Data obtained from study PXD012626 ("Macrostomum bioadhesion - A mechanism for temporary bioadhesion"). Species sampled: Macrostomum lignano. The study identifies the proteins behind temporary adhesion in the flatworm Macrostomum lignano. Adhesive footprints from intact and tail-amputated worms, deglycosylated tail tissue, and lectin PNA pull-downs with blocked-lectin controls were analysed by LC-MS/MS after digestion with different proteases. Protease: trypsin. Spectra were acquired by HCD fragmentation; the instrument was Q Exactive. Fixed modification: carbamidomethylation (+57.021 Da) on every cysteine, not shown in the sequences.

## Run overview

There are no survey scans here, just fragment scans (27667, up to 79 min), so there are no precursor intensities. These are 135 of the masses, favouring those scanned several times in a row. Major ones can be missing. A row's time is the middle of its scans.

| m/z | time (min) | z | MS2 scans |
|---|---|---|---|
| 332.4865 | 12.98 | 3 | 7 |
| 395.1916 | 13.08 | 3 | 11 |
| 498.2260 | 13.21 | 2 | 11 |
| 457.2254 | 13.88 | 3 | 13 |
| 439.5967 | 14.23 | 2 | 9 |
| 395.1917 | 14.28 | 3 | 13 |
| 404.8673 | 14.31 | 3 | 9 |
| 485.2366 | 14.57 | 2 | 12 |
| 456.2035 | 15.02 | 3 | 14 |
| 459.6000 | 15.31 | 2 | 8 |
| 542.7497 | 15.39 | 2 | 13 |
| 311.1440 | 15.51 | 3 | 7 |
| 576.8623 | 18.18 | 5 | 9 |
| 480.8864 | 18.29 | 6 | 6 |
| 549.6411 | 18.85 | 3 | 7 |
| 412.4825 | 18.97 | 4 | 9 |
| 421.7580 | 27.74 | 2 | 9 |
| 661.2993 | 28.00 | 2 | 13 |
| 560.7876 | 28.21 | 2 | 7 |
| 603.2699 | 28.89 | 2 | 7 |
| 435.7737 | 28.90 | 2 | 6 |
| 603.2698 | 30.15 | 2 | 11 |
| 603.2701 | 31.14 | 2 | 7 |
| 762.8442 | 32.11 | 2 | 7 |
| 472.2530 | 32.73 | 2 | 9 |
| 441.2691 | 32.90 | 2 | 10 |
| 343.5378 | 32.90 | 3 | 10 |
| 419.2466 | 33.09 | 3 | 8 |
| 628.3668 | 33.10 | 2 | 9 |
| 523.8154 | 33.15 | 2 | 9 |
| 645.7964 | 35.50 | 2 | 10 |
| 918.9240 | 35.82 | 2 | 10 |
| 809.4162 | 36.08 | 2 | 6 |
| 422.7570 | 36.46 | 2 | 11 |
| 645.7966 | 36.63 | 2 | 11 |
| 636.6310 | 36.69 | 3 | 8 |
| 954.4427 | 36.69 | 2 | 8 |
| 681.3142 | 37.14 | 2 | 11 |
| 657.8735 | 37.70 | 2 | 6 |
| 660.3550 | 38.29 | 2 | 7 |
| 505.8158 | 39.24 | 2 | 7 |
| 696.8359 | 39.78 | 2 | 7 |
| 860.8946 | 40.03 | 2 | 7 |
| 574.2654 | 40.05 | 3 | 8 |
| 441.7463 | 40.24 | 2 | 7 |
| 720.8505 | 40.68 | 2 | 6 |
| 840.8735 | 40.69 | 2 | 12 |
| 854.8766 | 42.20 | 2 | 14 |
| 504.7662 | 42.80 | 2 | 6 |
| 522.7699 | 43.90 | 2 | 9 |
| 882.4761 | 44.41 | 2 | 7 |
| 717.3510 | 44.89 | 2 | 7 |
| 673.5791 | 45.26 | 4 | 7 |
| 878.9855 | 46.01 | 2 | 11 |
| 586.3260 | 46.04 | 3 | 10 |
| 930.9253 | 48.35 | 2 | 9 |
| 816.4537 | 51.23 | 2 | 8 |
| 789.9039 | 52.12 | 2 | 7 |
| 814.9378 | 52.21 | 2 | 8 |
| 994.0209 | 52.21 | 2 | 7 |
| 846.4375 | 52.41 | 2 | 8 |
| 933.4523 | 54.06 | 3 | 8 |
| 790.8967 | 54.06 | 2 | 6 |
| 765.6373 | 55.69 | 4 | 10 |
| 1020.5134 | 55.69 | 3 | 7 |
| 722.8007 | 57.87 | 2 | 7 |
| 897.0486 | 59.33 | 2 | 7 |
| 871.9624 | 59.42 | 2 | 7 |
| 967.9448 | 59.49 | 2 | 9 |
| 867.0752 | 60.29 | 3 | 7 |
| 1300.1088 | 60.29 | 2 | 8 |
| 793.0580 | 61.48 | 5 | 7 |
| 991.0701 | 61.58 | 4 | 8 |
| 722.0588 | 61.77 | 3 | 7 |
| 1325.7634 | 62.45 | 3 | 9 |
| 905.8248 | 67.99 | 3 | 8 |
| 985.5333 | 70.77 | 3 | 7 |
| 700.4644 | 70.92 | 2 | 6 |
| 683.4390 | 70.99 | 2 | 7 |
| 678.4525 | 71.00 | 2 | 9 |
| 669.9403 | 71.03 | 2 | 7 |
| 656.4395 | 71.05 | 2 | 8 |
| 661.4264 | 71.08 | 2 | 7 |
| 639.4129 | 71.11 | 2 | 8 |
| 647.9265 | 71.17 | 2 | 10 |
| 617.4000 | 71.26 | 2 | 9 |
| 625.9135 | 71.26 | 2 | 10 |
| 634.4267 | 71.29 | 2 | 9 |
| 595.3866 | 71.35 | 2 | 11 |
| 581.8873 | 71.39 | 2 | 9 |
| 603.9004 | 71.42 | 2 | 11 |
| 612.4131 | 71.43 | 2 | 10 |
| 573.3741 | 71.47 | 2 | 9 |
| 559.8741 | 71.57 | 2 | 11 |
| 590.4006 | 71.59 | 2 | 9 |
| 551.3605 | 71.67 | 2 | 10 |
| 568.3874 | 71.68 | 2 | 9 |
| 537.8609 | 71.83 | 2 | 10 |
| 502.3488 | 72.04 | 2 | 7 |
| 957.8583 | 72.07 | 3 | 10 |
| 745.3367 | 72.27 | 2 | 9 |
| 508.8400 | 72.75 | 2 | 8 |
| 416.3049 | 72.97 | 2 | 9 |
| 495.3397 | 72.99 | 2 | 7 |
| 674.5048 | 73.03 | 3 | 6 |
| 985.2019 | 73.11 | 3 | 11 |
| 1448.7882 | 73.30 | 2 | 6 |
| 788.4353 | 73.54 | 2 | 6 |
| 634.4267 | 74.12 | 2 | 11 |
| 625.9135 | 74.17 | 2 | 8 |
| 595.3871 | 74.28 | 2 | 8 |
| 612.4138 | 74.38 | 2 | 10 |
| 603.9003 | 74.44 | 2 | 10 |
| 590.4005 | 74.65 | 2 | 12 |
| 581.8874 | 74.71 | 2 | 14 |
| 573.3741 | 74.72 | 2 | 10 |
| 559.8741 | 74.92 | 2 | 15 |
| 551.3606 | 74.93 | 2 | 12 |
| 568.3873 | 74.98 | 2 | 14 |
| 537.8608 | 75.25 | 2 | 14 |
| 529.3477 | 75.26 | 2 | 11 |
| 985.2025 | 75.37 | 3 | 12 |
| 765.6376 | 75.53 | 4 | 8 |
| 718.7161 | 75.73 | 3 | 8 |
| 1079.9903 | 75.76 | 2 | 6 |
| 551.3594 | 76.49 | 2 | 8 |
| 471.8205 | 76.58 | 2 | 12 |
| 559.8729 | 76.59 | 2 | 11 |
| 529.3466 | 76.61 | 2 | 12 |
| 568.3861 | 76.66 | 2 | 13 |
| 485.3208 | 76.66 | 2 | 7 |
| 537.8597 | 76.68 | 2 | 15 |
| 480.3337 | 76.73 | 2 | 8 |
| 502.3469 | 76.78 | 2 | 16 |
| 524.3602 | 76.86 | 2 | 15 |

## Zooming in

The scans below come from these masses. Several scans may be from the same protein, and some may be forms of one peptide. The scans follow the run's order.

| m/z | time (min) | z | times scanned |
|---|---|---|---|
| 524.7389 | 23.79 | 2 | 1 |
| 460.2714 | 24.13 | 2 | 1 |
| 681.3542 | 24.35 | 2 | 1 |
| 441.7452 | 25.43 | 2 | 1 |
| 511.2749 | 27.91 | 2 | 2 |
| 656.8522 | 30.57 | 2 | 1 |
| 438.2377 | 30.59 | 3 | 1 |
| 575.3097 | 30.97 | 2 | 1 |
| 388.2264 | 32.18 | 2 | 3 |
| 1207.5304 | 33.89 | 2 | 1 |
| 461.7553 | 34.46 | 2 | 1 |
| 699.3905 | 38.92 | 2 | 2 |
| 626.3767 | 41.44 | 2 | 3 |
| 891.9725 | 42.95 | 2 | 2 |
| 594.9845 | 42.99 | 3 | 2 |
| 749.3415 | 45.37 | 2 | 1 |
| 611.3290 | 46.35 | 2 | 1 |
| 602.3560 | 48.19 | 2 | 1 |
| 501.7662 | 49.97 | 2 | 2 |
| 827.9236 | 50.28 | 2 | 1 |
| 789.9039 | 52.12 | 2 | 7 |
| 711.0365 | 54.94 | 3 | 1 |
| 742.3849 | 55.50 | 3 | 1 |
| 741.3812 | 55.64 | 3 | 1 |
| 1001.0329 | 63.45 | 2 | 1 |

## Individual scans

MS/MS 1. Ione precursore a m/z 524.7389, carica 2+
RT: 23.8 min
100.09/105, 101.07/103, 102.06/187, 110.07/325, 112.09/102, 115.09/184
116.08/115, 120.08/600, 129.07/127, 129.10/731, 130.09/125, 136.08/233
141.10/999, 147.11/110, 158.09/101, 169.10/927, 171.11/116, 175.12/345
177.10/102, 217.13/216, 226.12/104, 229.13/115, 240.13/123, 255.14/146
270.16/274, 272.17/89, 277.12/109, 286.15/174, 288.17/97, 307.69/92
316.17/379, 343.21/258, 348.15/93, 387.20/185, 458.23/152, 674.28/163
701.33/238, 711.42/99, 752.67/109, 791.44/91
Putative peptide: MINEADAER (confidence 30%); alternatively PAASM[Oxidation]SSEPR (confidence 10%)
Ions assigned, taking the likeliest candidate: imm E at 102.06; imm R-NH3 at 112.09; y1-NH3 at 158.09; y1 at 175.12; a2 at 217.13; y2-H2O at 286.15; b6 at 674.28

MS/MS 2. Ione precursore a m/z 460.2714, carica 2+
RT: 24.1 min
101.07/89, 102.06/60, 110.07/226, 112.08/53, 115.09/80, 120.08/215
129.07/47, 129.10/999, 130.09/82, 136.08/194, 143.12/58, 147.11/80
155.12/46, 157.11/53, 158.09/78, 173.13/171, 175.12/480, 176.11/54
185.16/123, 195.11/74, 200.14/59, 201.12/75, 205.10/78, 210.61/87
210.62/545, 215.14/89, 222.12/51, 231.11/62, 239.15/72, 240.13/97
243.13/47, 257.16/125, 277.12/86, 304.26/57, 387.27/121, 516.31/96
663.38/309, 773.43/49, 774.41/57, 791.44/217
Putative peptide: KQFEIVR (confidence 99%)
Ions assigned: imm Q at 101.07; imm E at 102.06; imm F at 120.08; y1-H2O at 157.11; y1-NH3 at 158.09; y1 at 175.12; b2-H2O at 239.15; b2-NH3 at 240.13; b2 at 257.16; y3 at 387.27; y4 at 516.31; y5 at 663.38; y6-H2O at 773.43; y6-NH3 at 774.41; y6 at 791.44

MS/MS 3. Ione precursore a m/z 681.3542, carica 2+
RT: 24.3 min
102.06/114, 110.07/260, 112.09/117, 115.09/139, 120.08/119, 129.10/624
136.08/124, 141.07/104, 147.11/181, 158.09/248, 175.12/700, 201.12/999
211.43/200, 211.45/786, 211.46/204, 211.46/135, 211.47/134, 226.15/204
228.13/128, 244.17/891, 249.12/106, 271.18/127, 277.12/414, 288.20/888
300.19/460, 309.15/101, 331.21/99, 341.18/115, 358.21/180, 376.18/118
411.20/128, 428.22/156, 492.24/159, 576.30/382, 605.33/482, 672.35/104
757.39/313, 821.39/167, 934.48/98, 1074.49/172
Putative peptide: VGRDITDSTELR (confidence 80%)
Ions assigned: imm E at 102.06; imm R-NH3 at 112.09; a2 at 129.10; y1-NH3 at 158.09; y1 at 175.12; y2-NH3 at 271.18; y2 at 288.20; y7²⁺ at 411.20; b4 at 428.22; y5 at 605.33; precursor-H2O²⁺ at 672.35; b7 at 757.39; y7 at 821.39; y8 at 934.48; b10 at 1074.49

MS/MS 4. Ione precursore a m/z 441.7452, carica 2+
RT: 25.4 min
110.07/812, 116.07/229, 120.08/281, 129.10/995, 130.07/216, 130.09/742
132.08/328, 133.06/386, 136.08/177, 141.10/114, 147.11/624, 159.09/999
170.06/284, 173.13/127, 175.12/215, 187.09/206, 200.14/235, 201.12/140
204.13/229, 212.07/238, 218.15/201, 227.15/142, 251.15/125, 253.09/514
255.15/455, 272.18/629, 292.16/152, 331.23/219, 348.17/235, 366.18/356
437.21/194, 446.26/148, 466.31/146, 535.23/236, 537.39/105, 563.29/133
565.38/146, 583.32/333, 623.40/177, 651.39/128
Putative peptide: WIHDLAK (confidence 99%)
Ions assigned: imm H at 110.07; y1-H2O at 129.10; y1-NH3 at 130.09; y1 at 147.11; imm W at 159.09; y2-NH3 at 201.12; y2 at 218.15; int(IH) at 251.15; int(HD) at 253.09; a2 at 272.18; y5²⁺ at 292.16; y3 at 331.23; int(IHD) at 366.18; int(HDLA) at 437.21; y4 at 446.26; y5 at 583.32

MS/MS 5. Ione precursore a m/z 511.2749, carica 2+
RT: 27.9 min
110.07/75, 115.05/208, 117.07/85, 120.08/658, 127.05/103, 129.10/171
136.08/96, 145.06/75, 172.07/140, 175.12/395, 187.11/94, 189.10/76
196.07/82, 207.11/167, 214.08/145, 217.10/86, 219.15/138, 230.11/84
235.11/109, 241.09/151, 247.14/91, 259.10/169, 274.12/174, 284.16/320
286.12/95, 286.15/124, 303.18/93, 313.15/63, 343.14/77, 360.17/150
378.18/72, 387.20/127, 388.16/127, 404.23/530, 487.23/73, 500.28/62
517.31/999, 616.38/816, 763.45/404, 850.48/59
Putative peptide: GGGSFVITQR (confidence 99%)
Ions assigned: b2 at 115.05; int(GS-CO) at 117.07; imm F at 120.08; int(GS-H2O) at 127.05; int(GS) at 145.06; b3 at 172.07; y1 at 175.12; int(SF-CO) at 207.11; int(SF-H2O) at 217.10; int(FV-CO) at 219.15; int(TQ) at 230.11; int(SF) at 235.11; b4-H2O at 241.09; int(FV) at 247.14; b4 at 259.10; y2-NH3 at 286.15; y2 at 303.18; y3-NH3 at 387.20; b5-H2O at 388.16; y3 at 404.23; b6-H2O at 487.23; y4-NH3 at 500.28; y4 at 517.31; y5 at 616.38; y6 at 763.45; y7 at 850.48

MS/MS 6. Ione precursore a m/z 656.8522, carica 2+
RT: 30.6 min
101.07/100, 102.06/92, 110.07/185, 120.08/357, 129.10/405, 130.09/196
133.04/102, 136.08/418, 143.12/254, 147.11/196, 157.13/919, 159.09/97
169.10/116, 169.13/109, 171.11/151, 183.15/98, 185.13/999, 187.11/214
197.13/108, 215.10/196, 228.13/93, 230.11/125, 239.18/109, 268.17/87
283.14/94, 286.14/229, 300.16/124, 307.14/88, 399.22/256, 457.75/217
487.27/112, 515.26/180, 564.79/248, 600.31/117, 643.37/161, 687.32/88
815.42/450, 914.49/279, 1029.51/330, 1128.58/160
Putative peptide: LAVDVGDRPGWK (confidence 99%)
Ions assigned: y1-H2O at 129.10; y1-NH3 at 130.09; int(AV-CO) at 143.12; y1 at 147.11; a2 at 157.13; imm W at 159.09; int(AV) at 171.11; b2 at 185.13; int(VD-CO) at 187.11; int(VD) at 215.10; int(AVD) at 286.14; b4 at 399.22; y8²⁺ at 457.75; y4 at 487.27; y9²⁺ at 515.26; y10²⁺ at 564.79; y11²⁺ at 600.31; y5 at 643.37; y7 at 815.42; y8 at 914.49; y9 at 1029.51; y10 at 1128.58

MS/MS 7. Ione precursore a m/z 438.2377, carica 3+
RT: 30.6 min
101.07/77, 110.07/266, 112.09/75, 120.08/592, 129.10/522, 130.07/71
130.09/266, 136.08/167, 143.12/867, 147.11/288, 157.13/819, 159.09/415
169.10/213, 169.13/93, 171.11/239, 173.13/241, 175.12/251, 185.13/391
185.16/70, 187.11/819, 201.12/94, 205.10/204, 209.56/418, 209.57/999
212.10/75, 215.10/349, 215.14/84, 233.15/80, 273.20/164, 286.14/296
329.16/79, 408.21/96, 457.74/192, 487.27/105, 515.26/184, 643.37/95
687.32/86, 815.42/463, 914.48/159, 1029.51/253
The same neutral mass as scan 6, at another charge and at about the same time. Recurring here: that scan's y1, y4, y5, y7, y8, y8²⁺, y9 and y9²⁺.
Putative peptide: LAVDVGDRPGWK (confidence 99%)
Ions assigned: imm R-NH3 at 112.09; y1-H2O at 129.10; y1-NH3 at 130.09; y1 at 147.11; a2 at 157.13; imm W at 159.09; b2 at 185.13; int(AVD) at 286.14; int(GDR) at 329.16; y7²⁺ at 408.21; y8²⁺ at 457.74; y4 at 487.27; y9²⁺ at 515.26; y5 at 643.37; y7 at 815.42; y8 at 914.48; y9 at 1029.51

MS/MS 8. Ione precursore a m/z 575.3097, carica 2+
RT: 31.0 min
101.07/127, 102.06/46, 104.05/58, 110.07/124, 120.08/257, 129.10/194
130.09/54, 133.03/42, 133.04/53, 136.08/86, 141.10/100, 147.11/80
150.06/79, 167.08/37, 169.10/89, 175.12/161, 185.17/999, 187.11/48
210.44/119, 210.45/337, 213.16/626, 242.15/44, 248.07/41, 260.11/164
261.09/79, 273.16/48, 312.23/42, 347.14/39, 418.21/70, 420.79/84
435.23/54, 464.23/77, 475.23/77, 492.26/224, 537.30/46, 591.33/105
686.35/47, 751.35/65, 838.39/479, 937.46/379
Putative peptide: VLVSCVGPYR (confidence 99%)
Ions assigned: imm C(cam) at 133.04; imm Y at 136.08; int(VS-H2O) at 169.10; y1 at 175.12; a2 at 185.17; int(VS) at 187.11; b2 at 213.16; int(SC) at 248.07; int(CV) at 260.11; b3 at 312.23; int(VSC) at 347.14; y3-NH3 at 418.21; y3 at 435.23; y4-NH3 at 475.23; y4 at 492.26; y5 at 591.33; y6 at 751.35; y7 at 838.39; y8 at 937.46

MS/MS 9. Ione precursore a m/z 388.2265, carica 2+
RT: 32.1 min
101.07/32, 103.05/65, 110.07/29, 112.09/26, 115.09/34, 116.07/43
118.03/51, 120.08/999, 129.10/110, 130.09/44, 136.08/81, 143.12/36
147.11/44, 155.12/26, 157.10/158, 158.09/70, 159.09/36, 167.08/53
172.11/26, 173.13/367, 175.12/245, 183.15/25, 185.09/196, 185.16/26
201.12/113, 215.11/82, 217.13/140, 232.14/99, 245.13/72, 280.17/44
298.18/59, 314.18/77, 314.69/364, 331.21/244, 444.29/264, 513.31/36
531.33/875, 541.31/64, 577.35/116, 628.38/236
Putative peptide: ISMLVGR (confidence 85%)
Ions assigned: imm R-NH3 at 112.09; y1-NH3 at 158.09; a2 at 173.13; y1 at 175.12; b2 at 201.12; y2-NH3 at 215.11; y2 at 232.14; y3-NH3 at 314.18; y3 at 331.21; y4 at 444.29

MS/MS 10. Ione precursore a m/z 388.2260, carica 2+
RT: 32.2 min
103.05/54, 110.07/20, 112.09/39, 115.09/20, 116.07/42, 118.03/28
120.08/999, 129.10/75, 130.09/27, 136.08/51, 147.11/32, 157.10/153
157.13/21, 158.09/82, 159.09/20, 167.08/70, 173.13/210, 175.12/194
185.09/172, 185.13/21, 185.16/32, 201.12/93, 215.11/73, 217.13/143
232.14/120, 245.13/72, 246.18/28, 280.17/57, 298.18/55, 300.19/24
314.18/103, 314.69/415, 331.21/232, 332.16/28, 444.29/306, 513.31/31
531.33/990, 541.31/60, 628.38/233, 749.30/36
The same precursor as scan 9 and at about the same time. Recurring here: scan 9's b2, y1, y2, y3 and y4.
Putative peptide: ISMLVGR (confidence 85%)
Ions assigned: imm R-NH3 at 112.09; y1-NH3 at 158.09; a2 at 173.13; y1 at 175.12; b2 at 201.12; y2-NH3 at 215.11; y2 at 232.14; y3-NH3 at 314.18; y3 at 331.21; y4 at 444.29

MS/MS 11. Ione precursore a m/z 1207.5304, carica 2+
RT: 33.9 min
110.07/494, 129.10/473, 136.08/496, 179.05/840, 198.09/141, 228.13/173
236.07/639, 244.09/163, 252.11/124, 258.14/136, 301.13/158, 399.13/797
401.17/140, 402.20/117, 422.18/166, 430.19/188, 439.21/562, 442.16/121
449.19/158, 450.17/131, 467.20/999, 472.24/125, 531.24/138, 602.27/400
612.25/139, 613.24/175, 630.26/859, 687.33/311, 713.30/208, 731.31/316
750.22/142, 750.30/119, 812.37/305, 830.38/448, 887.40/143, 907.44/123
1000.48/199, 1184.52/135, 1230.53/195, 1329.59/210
Putative peptide: not identified

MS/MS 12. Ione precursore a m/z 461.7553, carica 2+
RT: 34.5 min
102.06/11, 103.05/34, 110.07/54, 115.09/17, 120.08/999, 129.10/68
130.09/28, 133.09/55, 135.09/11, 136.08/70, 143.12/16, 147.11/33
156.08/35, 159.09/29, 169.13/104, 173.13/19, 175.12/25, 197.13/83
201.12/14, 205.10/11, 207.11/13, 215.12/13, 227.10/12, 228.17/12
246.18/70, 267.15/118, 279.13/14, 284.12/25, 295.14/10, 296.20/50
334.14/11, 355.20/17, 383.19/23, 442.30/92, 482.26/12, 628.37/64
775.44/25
Putative peptide: FFGEPVVK (confidence 99%)
Ions assigned: imm E at 102.06; imm F at 120.08; y1-H2O at 129.10; y1-NH3 at 130.09; y1 at 147.11; int(PV-CO) at 169.13; int(PV) at 197.13; int(FG) at 205.10; int(EP) at 227.10; y2-H2O at 228.17; y2 at 246.18; a2 at 267.15; int(GEP) at 284.12; b2 at 295.14; int(PVV) at 296.20; int(FGE) at 334.14; int(GEPV) at 383.19; y4 at 442.30; y6 at 628.37; y7 at 775.44

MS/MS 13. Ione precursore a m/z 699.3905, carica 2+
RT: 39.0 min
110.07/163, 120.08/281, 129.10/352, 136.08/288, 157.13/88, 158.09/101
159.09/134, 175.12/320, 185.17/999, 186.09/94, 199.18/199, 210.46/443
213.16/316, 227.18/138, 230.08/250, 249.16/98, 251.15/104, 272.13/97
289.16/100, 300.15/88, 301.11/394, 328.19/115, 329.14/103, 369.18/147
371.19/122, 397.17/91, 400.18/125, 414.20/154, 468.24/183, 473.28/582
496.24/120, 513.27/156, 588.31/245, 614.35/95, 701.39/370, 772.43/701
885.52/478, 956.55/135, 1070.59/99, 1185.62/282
Putative peptide: IVDNALAIDAINR (confidence 99%)
Ions assigned: y1-NH3 at 158.09; y1 at 175.12; a2 at 185.17; int(NA) at 186.09; b2 at 213.16; int(DN) at 230.08; y2-NH3 at 272.13; y2 at 289.16; int(AID) at 300.15; int(DNA) at 301.11; b3 at 328.19; int(VDN) at 329.14; int(AIDA) at 371.19; int(VDNA) at 400.18; int(DNAL) at 414.20; y4 at 473.28; b5-NH3 at 496.24; b5 at 513.27; y5 at 588.31; y6 at 701.39; y7 at 772.43; y8 at 885.52; y9 at 956.55; y10 at 1070.59; y11 at 1185.62

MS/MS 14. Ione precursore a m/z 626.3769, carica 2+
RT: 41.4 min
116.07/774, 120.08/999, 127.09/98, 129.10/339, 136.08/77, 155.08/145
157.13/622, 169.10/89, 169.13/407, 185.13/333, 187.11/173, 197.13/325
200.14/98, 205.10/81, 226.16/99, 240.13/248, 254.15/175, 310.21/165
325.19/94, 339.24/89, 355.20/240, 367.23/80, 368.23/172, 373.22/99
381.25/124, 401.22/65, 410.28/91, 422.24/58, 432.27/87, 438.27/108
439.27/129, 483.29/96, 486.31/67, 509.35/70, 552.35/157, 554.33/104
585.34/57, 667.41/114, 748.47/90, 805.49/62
Putative peptide: ALFGPVIAKPAAP (confidence 99%)
Ions assigned: y1 at 116.07; imm F at 120.08; int(GP-CO) at 127.09; int(GP) at 155.08; a2 at 157.13; y2-H2O at 169.10; int(PV-CO) at 169.13; b2 at 185.13; y2 at 187.11; int(PV) at 197.13; int(AK) at 200.14; int(FG) at 205.10; int(KP) at 226.16; y3-H2O at 240.13; int(GPV) at 254.15; int(PVI) at 310.21; y4 at 355.20; int(GPVI) at 367.23; int(AKPA) at 368.23; int(PVIA) at 381.25; int(FGPV) at 401.22; int(IAKP) at 410.28; y9²⁺ at 432.27; y5 at 483.29; int(PVIAK) at 509.35; y6 at 554.33; b6 at 585.34; y7 at 667.41

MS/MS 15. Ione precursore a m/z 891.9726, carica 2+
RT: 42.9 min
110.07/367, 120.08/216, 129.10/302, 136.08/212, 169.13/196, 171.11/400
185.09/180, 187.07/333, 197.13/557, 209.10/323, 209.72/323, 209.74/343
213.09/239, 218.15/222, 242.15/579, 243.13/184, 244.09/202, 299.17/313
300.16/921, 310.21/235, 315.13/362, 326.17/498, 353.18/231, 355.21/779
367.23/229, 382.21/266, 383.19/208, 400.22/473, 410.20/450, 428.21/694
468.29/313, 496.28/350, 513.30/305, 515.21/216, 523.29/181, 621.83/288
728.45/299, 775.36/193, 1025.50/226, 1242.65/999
Putative peptide: GALGELPSTGGDLFIHAK (confidence 90%)
Ions assigned: imm H at 110.07; imm F at 120.08; y1-H2O at 129.10; int(LG) at 171.11; int(PS) at 185.09; int(GE) at 187.07; int(HA) at 209.10; y2 at 218.15; b3 at 242.15; int(EL) at 243.13; b4 at 299.17; int(LGE) at 300.16; y3 at 355.21; a5 at 400.22; b5-H2O at 410.20; b5 at 428.21; y4 at 468.29; int(PSTGGD) at 515.21; b6-H2O at 523.29; y12²⁺ at 621.83; y6 at 728.45; y12 at 1242.65

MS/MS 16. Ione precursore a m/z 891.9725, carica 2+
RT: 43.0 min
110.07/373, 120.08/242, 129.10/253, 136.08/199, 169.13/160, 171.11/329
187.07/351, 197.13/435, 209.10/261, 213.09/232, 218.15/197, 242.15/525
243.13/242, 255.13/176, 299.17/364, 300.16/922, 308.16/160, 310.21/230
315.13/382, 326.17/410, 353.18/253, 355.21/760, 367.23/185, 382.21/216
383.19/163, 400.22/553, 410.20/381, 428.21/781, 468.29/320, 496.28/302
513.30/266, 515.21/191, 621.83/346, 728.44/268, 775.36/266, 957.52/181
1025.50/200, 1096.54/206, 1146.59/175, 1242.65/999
The same precursor as scan 15 and at about the same time. Recurring here: scan 15's b4, b5, y2, y3, y4, y6, y12 and y12²⁺.
Putative peptide: GALGELPSTGGDLFIHAK (confidence 99%)
Ions assigned: imm H at 110.07; imm F at 120.08; y1-H2O at 129.10; int(LG) at 171.11; int(GE) at 187.07; int(HA) at 209.10; y2 at 218.15; b3 at 242.15; int(EL) at 243.13; b4 at 299.17; int(LGE) at 300.16; y3 at 355.21; a5 at 400.22; b5-H2O at 410.20; b5 at 428.21; y4 at 468.29; int(PSTGGD) at 515.21; y12²⁺ at 621.83; y6 at 728.44; y9 at 957.52; y12 at 1242.65

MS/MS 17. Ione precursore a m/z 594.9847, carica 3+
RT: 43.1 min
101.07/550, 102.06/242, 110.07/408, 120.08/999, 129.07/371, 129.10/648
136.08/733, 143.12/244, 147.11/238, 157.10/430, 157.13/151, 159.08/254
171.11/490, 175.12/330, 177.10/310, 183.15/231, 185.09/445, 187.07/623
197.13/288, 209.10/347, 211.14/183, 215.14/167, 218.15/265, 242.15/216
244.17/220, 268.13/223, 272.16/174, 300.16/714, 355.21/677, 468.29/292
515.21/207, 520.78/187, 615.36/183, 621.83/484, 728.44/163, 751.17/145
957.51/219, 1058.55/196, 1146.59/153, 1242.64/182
The same neutral mass as scan 15, in a different charge state and at about the same time. The peaks in common include that scan's b3, y2, y3, y4, y6, y12 and y12²⁺.
Putative peptide: GALGELPSTGGDLFIHAK (confidence 99%)
Ions assigned: a2 at 101.07; imm E at 102.06; imm H at 110.07; imm F at 120.08; b2 at 129.07; y1-H2O at 129.10; int(LG-CO) at 143.12; y1 at 147.11; int(PS-CO) at 157.10; int(TG) at 159.08; int(LG) at 171.11; int(LP-CO) at 183.15; int(PS) at 185.09; int(GE) at 187.07; int(HA) at 209.10; int(LP) at 211.14; y2 at 218.15; b3 at 242.15; int(LGE) at 300.16; y3 at 355.21; y4 at 468.29; int(PSTGGD) at 515.21; y10-H2O²⁺ at 520.78; y5 at 615.36; y12²⁺ at 621.83; y6 at 728.44; y9 at 957.51; y10 at 1058.55; y12 at 1242.64

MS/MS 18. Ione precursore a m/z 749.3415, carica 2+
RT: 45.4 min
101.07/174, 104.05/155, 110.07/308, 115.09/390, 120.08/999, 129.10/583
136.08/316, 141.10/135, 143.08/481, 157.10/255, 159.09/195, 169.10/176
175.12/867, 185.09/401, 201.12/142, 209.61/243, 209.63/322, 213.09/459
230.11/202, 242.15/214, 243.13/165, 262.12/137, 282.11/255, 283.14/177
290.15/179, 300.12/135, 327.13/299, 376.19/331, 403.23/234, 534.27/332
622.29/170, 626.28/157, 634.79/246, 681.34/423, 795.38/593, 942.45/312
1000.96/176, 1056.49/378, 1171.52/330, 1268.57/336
Putative peptide: AASPDNFNFMLDR (confidence 99%)
Ions assigned: imm M at 104.05; a2 at 115.09; imm F at 120.08; b2 at 143.08; int(SP-CO) at 157.10; y1 at 175.12; int(SP) at 185.09; int(PD) at 213.09; b3 at 230.11; int(NF) at 262.12; int(SPD-H2O) at 282.11; y2 at 290.15; int(SPD) at 300.12; int(PDN) at 327.13; y3 at 403.23; y4 at 534.27; y10-NH3²⁺ at 626.28; y10²⁺ at 634.79; y5 at 681.34; y6 at 795.38; y7 at 942.45; y8 at 1056.49; y9 at 1171.52; y10 at 1268.57

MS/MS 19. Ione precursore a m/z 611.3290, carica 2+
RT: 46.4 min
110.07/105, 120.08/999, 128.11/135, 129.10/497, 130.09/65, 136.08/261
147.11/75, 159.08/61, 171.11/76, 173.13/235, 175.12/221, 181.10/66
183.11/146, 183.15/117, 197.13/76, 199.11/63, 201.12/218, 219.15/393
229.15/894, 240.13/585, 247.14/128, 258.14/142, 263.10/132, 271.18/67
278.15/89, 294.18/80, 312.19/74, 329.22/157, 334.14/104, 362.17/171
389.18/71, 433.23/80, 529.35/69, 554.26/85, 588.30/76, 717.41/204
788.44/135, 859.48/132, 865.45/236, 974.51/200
Putative peptide: VTGVPTLFEMK (confidence 90%)
Ions assigned: imm F at 120.08; y1-H2O at 129.10; y1-NH3 at 130.09; y1 at 147.11; a2 at 173.13; b2-H2O at 183.11; b2 at 201.12; b3-H2O at 240.13; b3 at 258.14; y2 at 278.15; int(PTL-H2O) at 294.18; int(PTL) at 312.19; y3-H2O at 389.18; y7²⁺ at 433.23; y4 at 554.26; int(PTLFE) at 588.30; y7 at 865.45

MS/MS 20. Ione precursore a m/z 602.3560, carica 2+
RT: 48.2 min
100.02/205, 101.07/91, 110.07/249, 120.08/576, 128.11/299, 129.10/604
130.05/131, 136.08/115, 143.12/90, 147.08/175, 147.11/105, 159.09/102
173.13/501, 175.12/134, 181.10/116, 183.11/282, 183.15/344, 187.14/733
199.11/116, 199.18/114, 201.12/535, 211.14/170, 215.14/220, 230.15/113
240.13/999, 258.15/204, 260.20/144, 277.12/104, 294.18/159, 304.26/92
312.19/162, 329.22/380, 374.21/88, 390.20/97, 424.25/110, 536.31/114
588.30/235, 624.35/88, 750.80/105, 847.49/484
Putative peptide: VTGVPTLFEIK (confidence 90%)
Ions assigned: imm F at 120.08; y1-H2O at 129.10; y1 at 147.11; a2 at 173.13; int(PT-H2O) at 181.10; b2-H2O at 183.11; int(TL-CO) at 187.14; int(PT) at 199.11; b2 at 201.12; int(TL) at 215.14; a3 at 230.15; b3-H2O at 240.13; b3 at 258.15; y2 at 260.20; int(FE) at 277.12; int(PTL-H2O) at 294.18; int(PTL) at 312.19; int(LFE) at 390.20; y7²⁺ at 424.25; y4 at 536.31; int(PTLFE) at 588.30; y7 at 847.49

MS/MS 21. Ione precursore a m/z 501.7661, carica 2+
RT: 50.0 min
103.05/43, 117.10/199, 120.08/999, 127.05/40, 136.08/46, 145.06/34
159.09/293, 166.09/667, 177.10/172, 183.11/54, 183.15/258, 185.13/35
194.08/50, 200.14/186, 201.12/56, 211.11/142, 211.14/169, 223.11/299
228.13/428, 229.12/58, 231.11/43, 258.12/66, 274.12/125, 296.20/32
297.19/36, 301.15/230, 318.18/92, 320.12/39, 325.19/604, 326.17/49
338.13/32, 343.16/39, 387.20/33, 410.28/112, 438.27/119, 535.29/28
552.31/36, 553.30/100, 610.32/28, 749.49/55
Putative peptide: unknown

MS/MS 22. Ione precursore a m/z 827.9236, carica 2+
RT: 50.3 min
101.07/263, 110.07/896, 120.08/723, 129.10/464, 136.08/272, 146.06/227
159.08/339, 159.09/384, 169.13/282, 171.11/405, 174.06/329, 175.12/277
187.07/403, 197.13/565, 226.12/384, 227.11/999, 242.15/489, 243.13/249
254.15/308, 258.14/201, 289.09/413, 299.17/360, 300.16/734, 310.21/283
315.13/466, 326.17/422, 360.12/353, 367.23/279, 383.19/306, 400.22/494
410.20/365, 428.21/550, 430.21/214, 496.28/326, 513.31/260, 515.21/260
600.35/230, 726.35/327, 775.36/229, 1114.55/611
Against scan 16, this peptide measures about 128.10 Da lighter. Recurring here: scan 16's b3, b4 and b5. Moved by the same mass: that scan's y3 to 227.11 (y2 here), y6 to 600.35 (y5 here), y12 to 1114.55 (y11 here).
Putative peptide: GALGELPSTGGDLFIHA (confidence 90%)
Ions assigned: a2 at 101.07; imm H at 110.07; imm F at 120.08; y2 at 227.11; b3 at 242.15; b4 at 299.17; int(LGE) at 300.16; a5 at 400.22; b5-H2O at 410.20; b5 at 428.21; int(PSTGGD) at 515.21; y5 at 600.35; y11 at 1114.55

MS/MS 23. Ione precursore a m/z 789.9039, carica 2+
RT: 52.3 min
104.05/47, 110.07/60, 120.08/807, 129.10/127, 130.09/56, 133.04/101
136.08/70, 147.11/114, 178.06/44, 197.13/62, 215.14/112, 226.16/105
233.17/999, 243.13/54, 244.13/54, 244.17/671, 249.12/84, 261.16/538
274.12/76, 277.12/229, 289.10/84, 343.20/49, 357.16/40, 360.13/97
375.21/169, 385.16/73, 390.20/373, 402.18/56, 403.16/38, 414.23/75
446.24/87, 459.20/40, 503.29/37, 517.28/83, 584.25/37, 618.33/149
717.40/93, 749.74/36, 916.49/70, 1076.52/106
Putative peptide: LFELCQAVTAAMPK (confidence 99%)
Ions assigned: imm M at 104.05; imm F at 120.08; y1-H2O at 129.10; y1-NH3 at 130.09; imm C(cam) at 133.04; y1 at 147.11; int(EL-CO) at 215.14; y2-H2O at 226.16; a2 at 233.17; int(EL) at 243.13; int(TAA) at 244.13; y2 at 244.17; int(FE-CO) at 249.12; b2 at 261.16; int(LC) at 274.12; int(FE) at 277.12; int(CQ) at 289.10; int(AVTA) at 343.20; int(CQA) at 360.13; y3 at 375.21; int(ELC-H2O) at 385.16; b3 at 390.20; int(LCQ) at 402.18; int(ELC) at 403.16; y4 at 446.24; int(CQAV) at 459.20; b4 at 503.29; y5 at 517.28; y6 at 618.33; y7 at 717.40; y9 at 916.49; y10 at 1076.52

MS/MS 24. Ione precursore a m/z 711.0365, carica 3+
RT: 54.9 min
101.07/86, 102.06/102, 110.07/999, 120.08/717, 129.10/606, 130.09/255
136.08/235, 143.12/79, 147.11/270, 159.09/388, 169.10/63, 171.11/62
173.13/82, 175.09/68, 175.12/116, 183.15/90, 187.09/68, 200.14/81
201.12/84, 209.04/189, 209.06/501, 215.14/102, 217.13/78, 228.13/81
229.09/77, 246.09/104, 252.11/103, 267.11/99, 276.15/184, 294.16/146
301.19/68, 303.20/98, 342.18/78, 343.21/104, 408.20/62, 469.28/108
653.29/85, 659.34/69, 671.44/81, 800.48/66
Putative peptide: GVHNMNLADIEHEIAALGVK (confidence 90%)
Ions assigned: imm E at 102.06; imm H at 110.07; a2 at 129.10; y1-NH3 at 130.09; int(LG-CO) at 143.12; y1 at 147.11; int(LG) at 171.11; int(NL-CO) at 200.14; int(NL) at 228.13; int(NM) at 246.09; int(HN) at 252.11; int(EH) at 267.11; b3-H2O at 276.15; b3 at 294.16; y3 at 303.20; b4 at 408.20; y9²⁺ at 469.28; b6 at 653.29; y7 at 671.44; y8 at 800.48

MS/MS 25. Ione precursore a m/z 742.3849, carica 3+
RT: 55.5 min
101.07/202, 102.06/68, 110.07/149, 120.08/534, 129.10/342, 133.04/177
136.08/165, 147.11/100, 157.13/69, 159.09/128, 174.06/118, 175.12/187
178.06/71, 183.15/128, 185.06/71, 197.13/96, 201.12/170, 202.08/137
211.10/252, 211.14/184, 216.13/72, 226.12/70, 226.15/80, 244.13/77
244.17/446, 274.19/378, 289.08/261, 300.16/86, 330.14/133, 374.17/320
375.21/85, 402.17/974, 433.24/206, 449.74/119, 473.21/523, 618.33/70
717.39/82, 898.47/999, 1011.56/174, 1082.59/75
Putative peptide: SNQVSKLFELCQAVTAAMPK via the M+3 peak (confidence 90%)
Ions assigned: imm Q at 101.07; imm E at 102.06; imm F at 120.08; y1-H2O at 129.10; imm C(cam) at 133.04; y1 at 147.11; b2-NH3 at 185.06; b2 at 202.08; int(TAA-H2O) at 226.12; y2-H2O at 226.15; int(TAA) at 244.13; y2 at 244.17; b3 at 330.14; y3 at 375.21; y9-H2O²⁺ at 449.74; y6 at 618.33; y7 at 717.39; y9-H2O at 898.47

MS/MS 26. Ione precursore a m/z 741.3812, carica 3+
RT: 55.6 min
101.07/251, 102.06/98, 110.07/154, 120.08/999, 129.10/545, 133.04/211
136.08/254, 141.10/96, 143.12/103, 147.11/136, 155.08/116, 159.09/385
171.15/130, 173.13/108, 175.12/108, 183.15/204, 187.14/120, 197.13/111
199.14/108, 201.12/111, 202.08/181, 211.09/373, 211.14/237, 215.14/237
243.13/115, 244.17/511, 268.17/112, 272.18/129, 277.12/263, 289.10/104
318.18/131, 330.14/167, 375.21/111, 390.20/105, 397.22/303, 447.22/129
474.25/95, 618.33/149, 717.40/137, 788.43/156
Relative to scan 23, the neutral mass is about 643.33 Da heavier. Shared peaks include that scan's y1, y2, y3, y6 and y7.
Putative peptide: SNQVSKLFELCQAVTAAMPK (confidence 90%)
Ions assigned: imm Q at 101.07; imm E at 102.06; imm F at 120.08; y1-H2O at 129.10; imm C(cam) at 133.04; y1 at 147.11; b2 at 202.08; y2 at 244.17; b3 at 330.14; y3 at 375.21; int(LFE) at 390.20; y6 at 618.33; y7 at 717.40; y8 at 788.43

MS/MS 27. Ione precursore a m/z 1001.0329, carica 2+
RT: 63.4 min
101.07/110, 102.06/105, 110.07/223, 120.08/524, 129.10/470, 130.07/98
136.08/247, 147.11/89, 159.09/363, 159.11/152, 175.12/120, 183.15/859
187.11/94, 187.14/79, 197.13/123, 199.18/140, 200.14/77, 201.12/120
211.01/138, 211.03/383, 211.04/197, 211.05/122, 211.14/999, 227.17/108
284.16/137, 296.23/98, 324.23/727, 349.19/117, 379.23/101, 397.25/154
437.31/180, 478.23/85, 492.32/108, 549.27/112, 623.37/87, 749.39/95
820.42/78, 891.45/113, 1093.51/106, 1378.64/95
Putative peptide: SVPIIIADVSDAASLAEMAK (confidence 99%)
Ions assigned: imm E at 102.06; y1-H2O at 129.10; y1 at 147.11; a2 at 159.11; b2 at 187.11; y2-H2O at 200.14; y2-NH3 at 201.12; b3 at 284.16; int(PII) at 324.23; y3 at 349.19; b4-H2O at 379.23; b4 at 397.25; int(PIII) at 437.31; y4 at 478.23; b5-H2O at 492.32; y5 at 549.27; int(PIIIAD) at 623.37; y7 at 749.39; y8 at 820.42; y9 at 891.45; y11 at 1093.51; y14 at 1378.64

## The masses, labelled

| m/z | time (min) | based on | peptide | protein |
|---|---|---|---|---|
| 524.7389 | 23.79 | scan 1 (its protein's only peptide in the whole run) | MINEADAER (only a guess) | Cilia- and flagella-associated protein 58 central coiled coil domain-containing protein (A0A267EEZ2), if the peptide is right (rests on one peptide) |
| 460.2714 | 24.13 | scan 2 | KQFEIVR | Dyp-type peroxidase C-terminal domain-containing protein (A0A267FRU4) |
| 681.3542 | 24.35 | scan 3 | VGRDITDSTELR (uncertain) | Dyp-type peroxidase C-terminal domain-containing protein (A0A267FRU4), if the peptide is right |
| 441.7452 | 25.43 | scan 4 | WIHDLAK | Dyp-type peroxidase C-terminal domain-containing protein (A0A267FRU4) |
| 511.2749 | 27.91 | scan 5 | GGGSFVITQR | Dyp-type peroxidase C-terminal domain-containing protein (A0A267FRU4) |
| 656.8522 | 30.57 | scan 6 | LAVDVGDRPGWK | Thioredoxin domain-containing protein 17 (A0A267H7S1) |
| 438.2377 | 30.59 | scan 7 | LAVDVGDRPGWK | Thioredoxin domain-containing protein 17 (A0A267H7S1) |
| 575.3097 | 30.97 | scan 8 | VLVSCVGPYR | Saccharopine dehydrogenase NADP binding domain-containing protein (A0A267GUP3) |
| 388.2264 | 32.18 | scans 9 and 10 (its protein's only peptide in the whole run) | ISMLVGR | BTB domain-containing protein (A0A1I8FI00) (rests on one peptide) |
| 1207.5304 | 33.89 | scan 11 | unknown | - |
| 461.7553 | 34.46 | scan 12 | FFGEPVVK | Saccharopine dehydrogenase NADP binding domain-containing protein (A0A267GUP3) |
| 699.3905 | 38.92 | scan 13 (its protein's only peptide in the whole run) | IVDNALAIDAINR | Outer dynein arm-docking complex subunit 4 (A0A267FH50) (rests on one peptide) |
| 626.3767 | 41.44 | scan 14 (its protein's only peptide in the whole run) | ALFGPVIAKPAAP | Calmodulin (A0A1I8HBK1) (rests on one peptide) |
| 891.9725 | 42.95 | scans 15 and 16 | GALGELPSTGGDLFIHAK | Dyp-type peroxidase C-terminal domain-containing protein (A0A267FRU4) |
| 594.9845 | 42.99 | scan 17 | GALGELPSTGGDLFIHAK | Dyp-type peroxidase C-terminal domain-containing protein (A0A267FRU4) |
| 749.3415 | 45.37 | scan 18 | AASPDNFNFMLDR | Dyp-type peroxidase C-terminal domain-containing protein (A0A267FRU4) |
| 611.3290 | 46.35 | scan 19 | VTGVPTLFEMK | a variant or close relative of Thioredoxin domain-containing protein 17 (A0A267H7S1) |
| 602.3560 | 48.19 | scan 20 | VTGVPTLFEIK | Thioredoxin domain-containing protein 17 (A0A267H7S1) |
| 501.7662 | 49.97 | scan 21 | unknown | - |
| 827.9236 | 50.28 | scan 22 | GALGELPSTGGDLFIHA | Dyp-type peroxidase C-terminal domain-containing protein (A0A267FRU4) |
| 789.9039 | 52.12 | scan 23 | LFELCQAVTAAMPK | Dyp-type peroxidase C-terminal domain-containing protein (A0A267FRU4) |
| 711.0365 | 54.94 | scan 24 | GVHNMNLADIEHEIAALGVK | Dihydrolipoyllysine-residue succinyltransferase component of 2-oxoglutarate dehydrogenase complex, mitochondrial (A0A267F7G0) |
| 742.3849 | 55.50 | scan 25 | SNQVSKLFELCQAVTAAMPK via the M+3 peak | Dyp-type peroxidase C-terminal domain-containing protein (A0A267FRU4) |
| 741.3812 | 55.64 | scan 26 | SNQVSKLFELCQAVTAAMPK | Dyp-type peroxidase C-terminal domain-containing protein (A0A267FRU4) |
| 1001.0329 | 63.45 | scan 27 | SVPIIIADVSDAASLAEMAK | Saccharopine dehydrogenase NADP binding domain-containing protein (A0A267GUP3) |

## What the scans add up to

- Scans 2, 4, 5, 15, 16, 17, 18, 22, 23, 25 and 26: 8 peptides of Dyp-type peroxidase C-terminal domain-containing protein (BOX15_Mlig007230g1, A0A267FRU4). These scans cover residues 167-204, 248-264, 309-315 and 335-347 of its 384 residues. Scan 3 may belong here too.
- Scans 6, 7, 19 and 20: 3 peptides of Thioredoxin domain-containing protein 17 (BOX15_Mlig017778g1, A0A267H7S1) or of its close relatives.
- Scans 8, 12 and 27: 3 peptides of Saccharopine dehydrogenase NADP binding domain-containing protein (BOX15_Mlig028227g1, A0A267GUP3). These scans cover residues 89-108 and 112-129 of its 459 residues.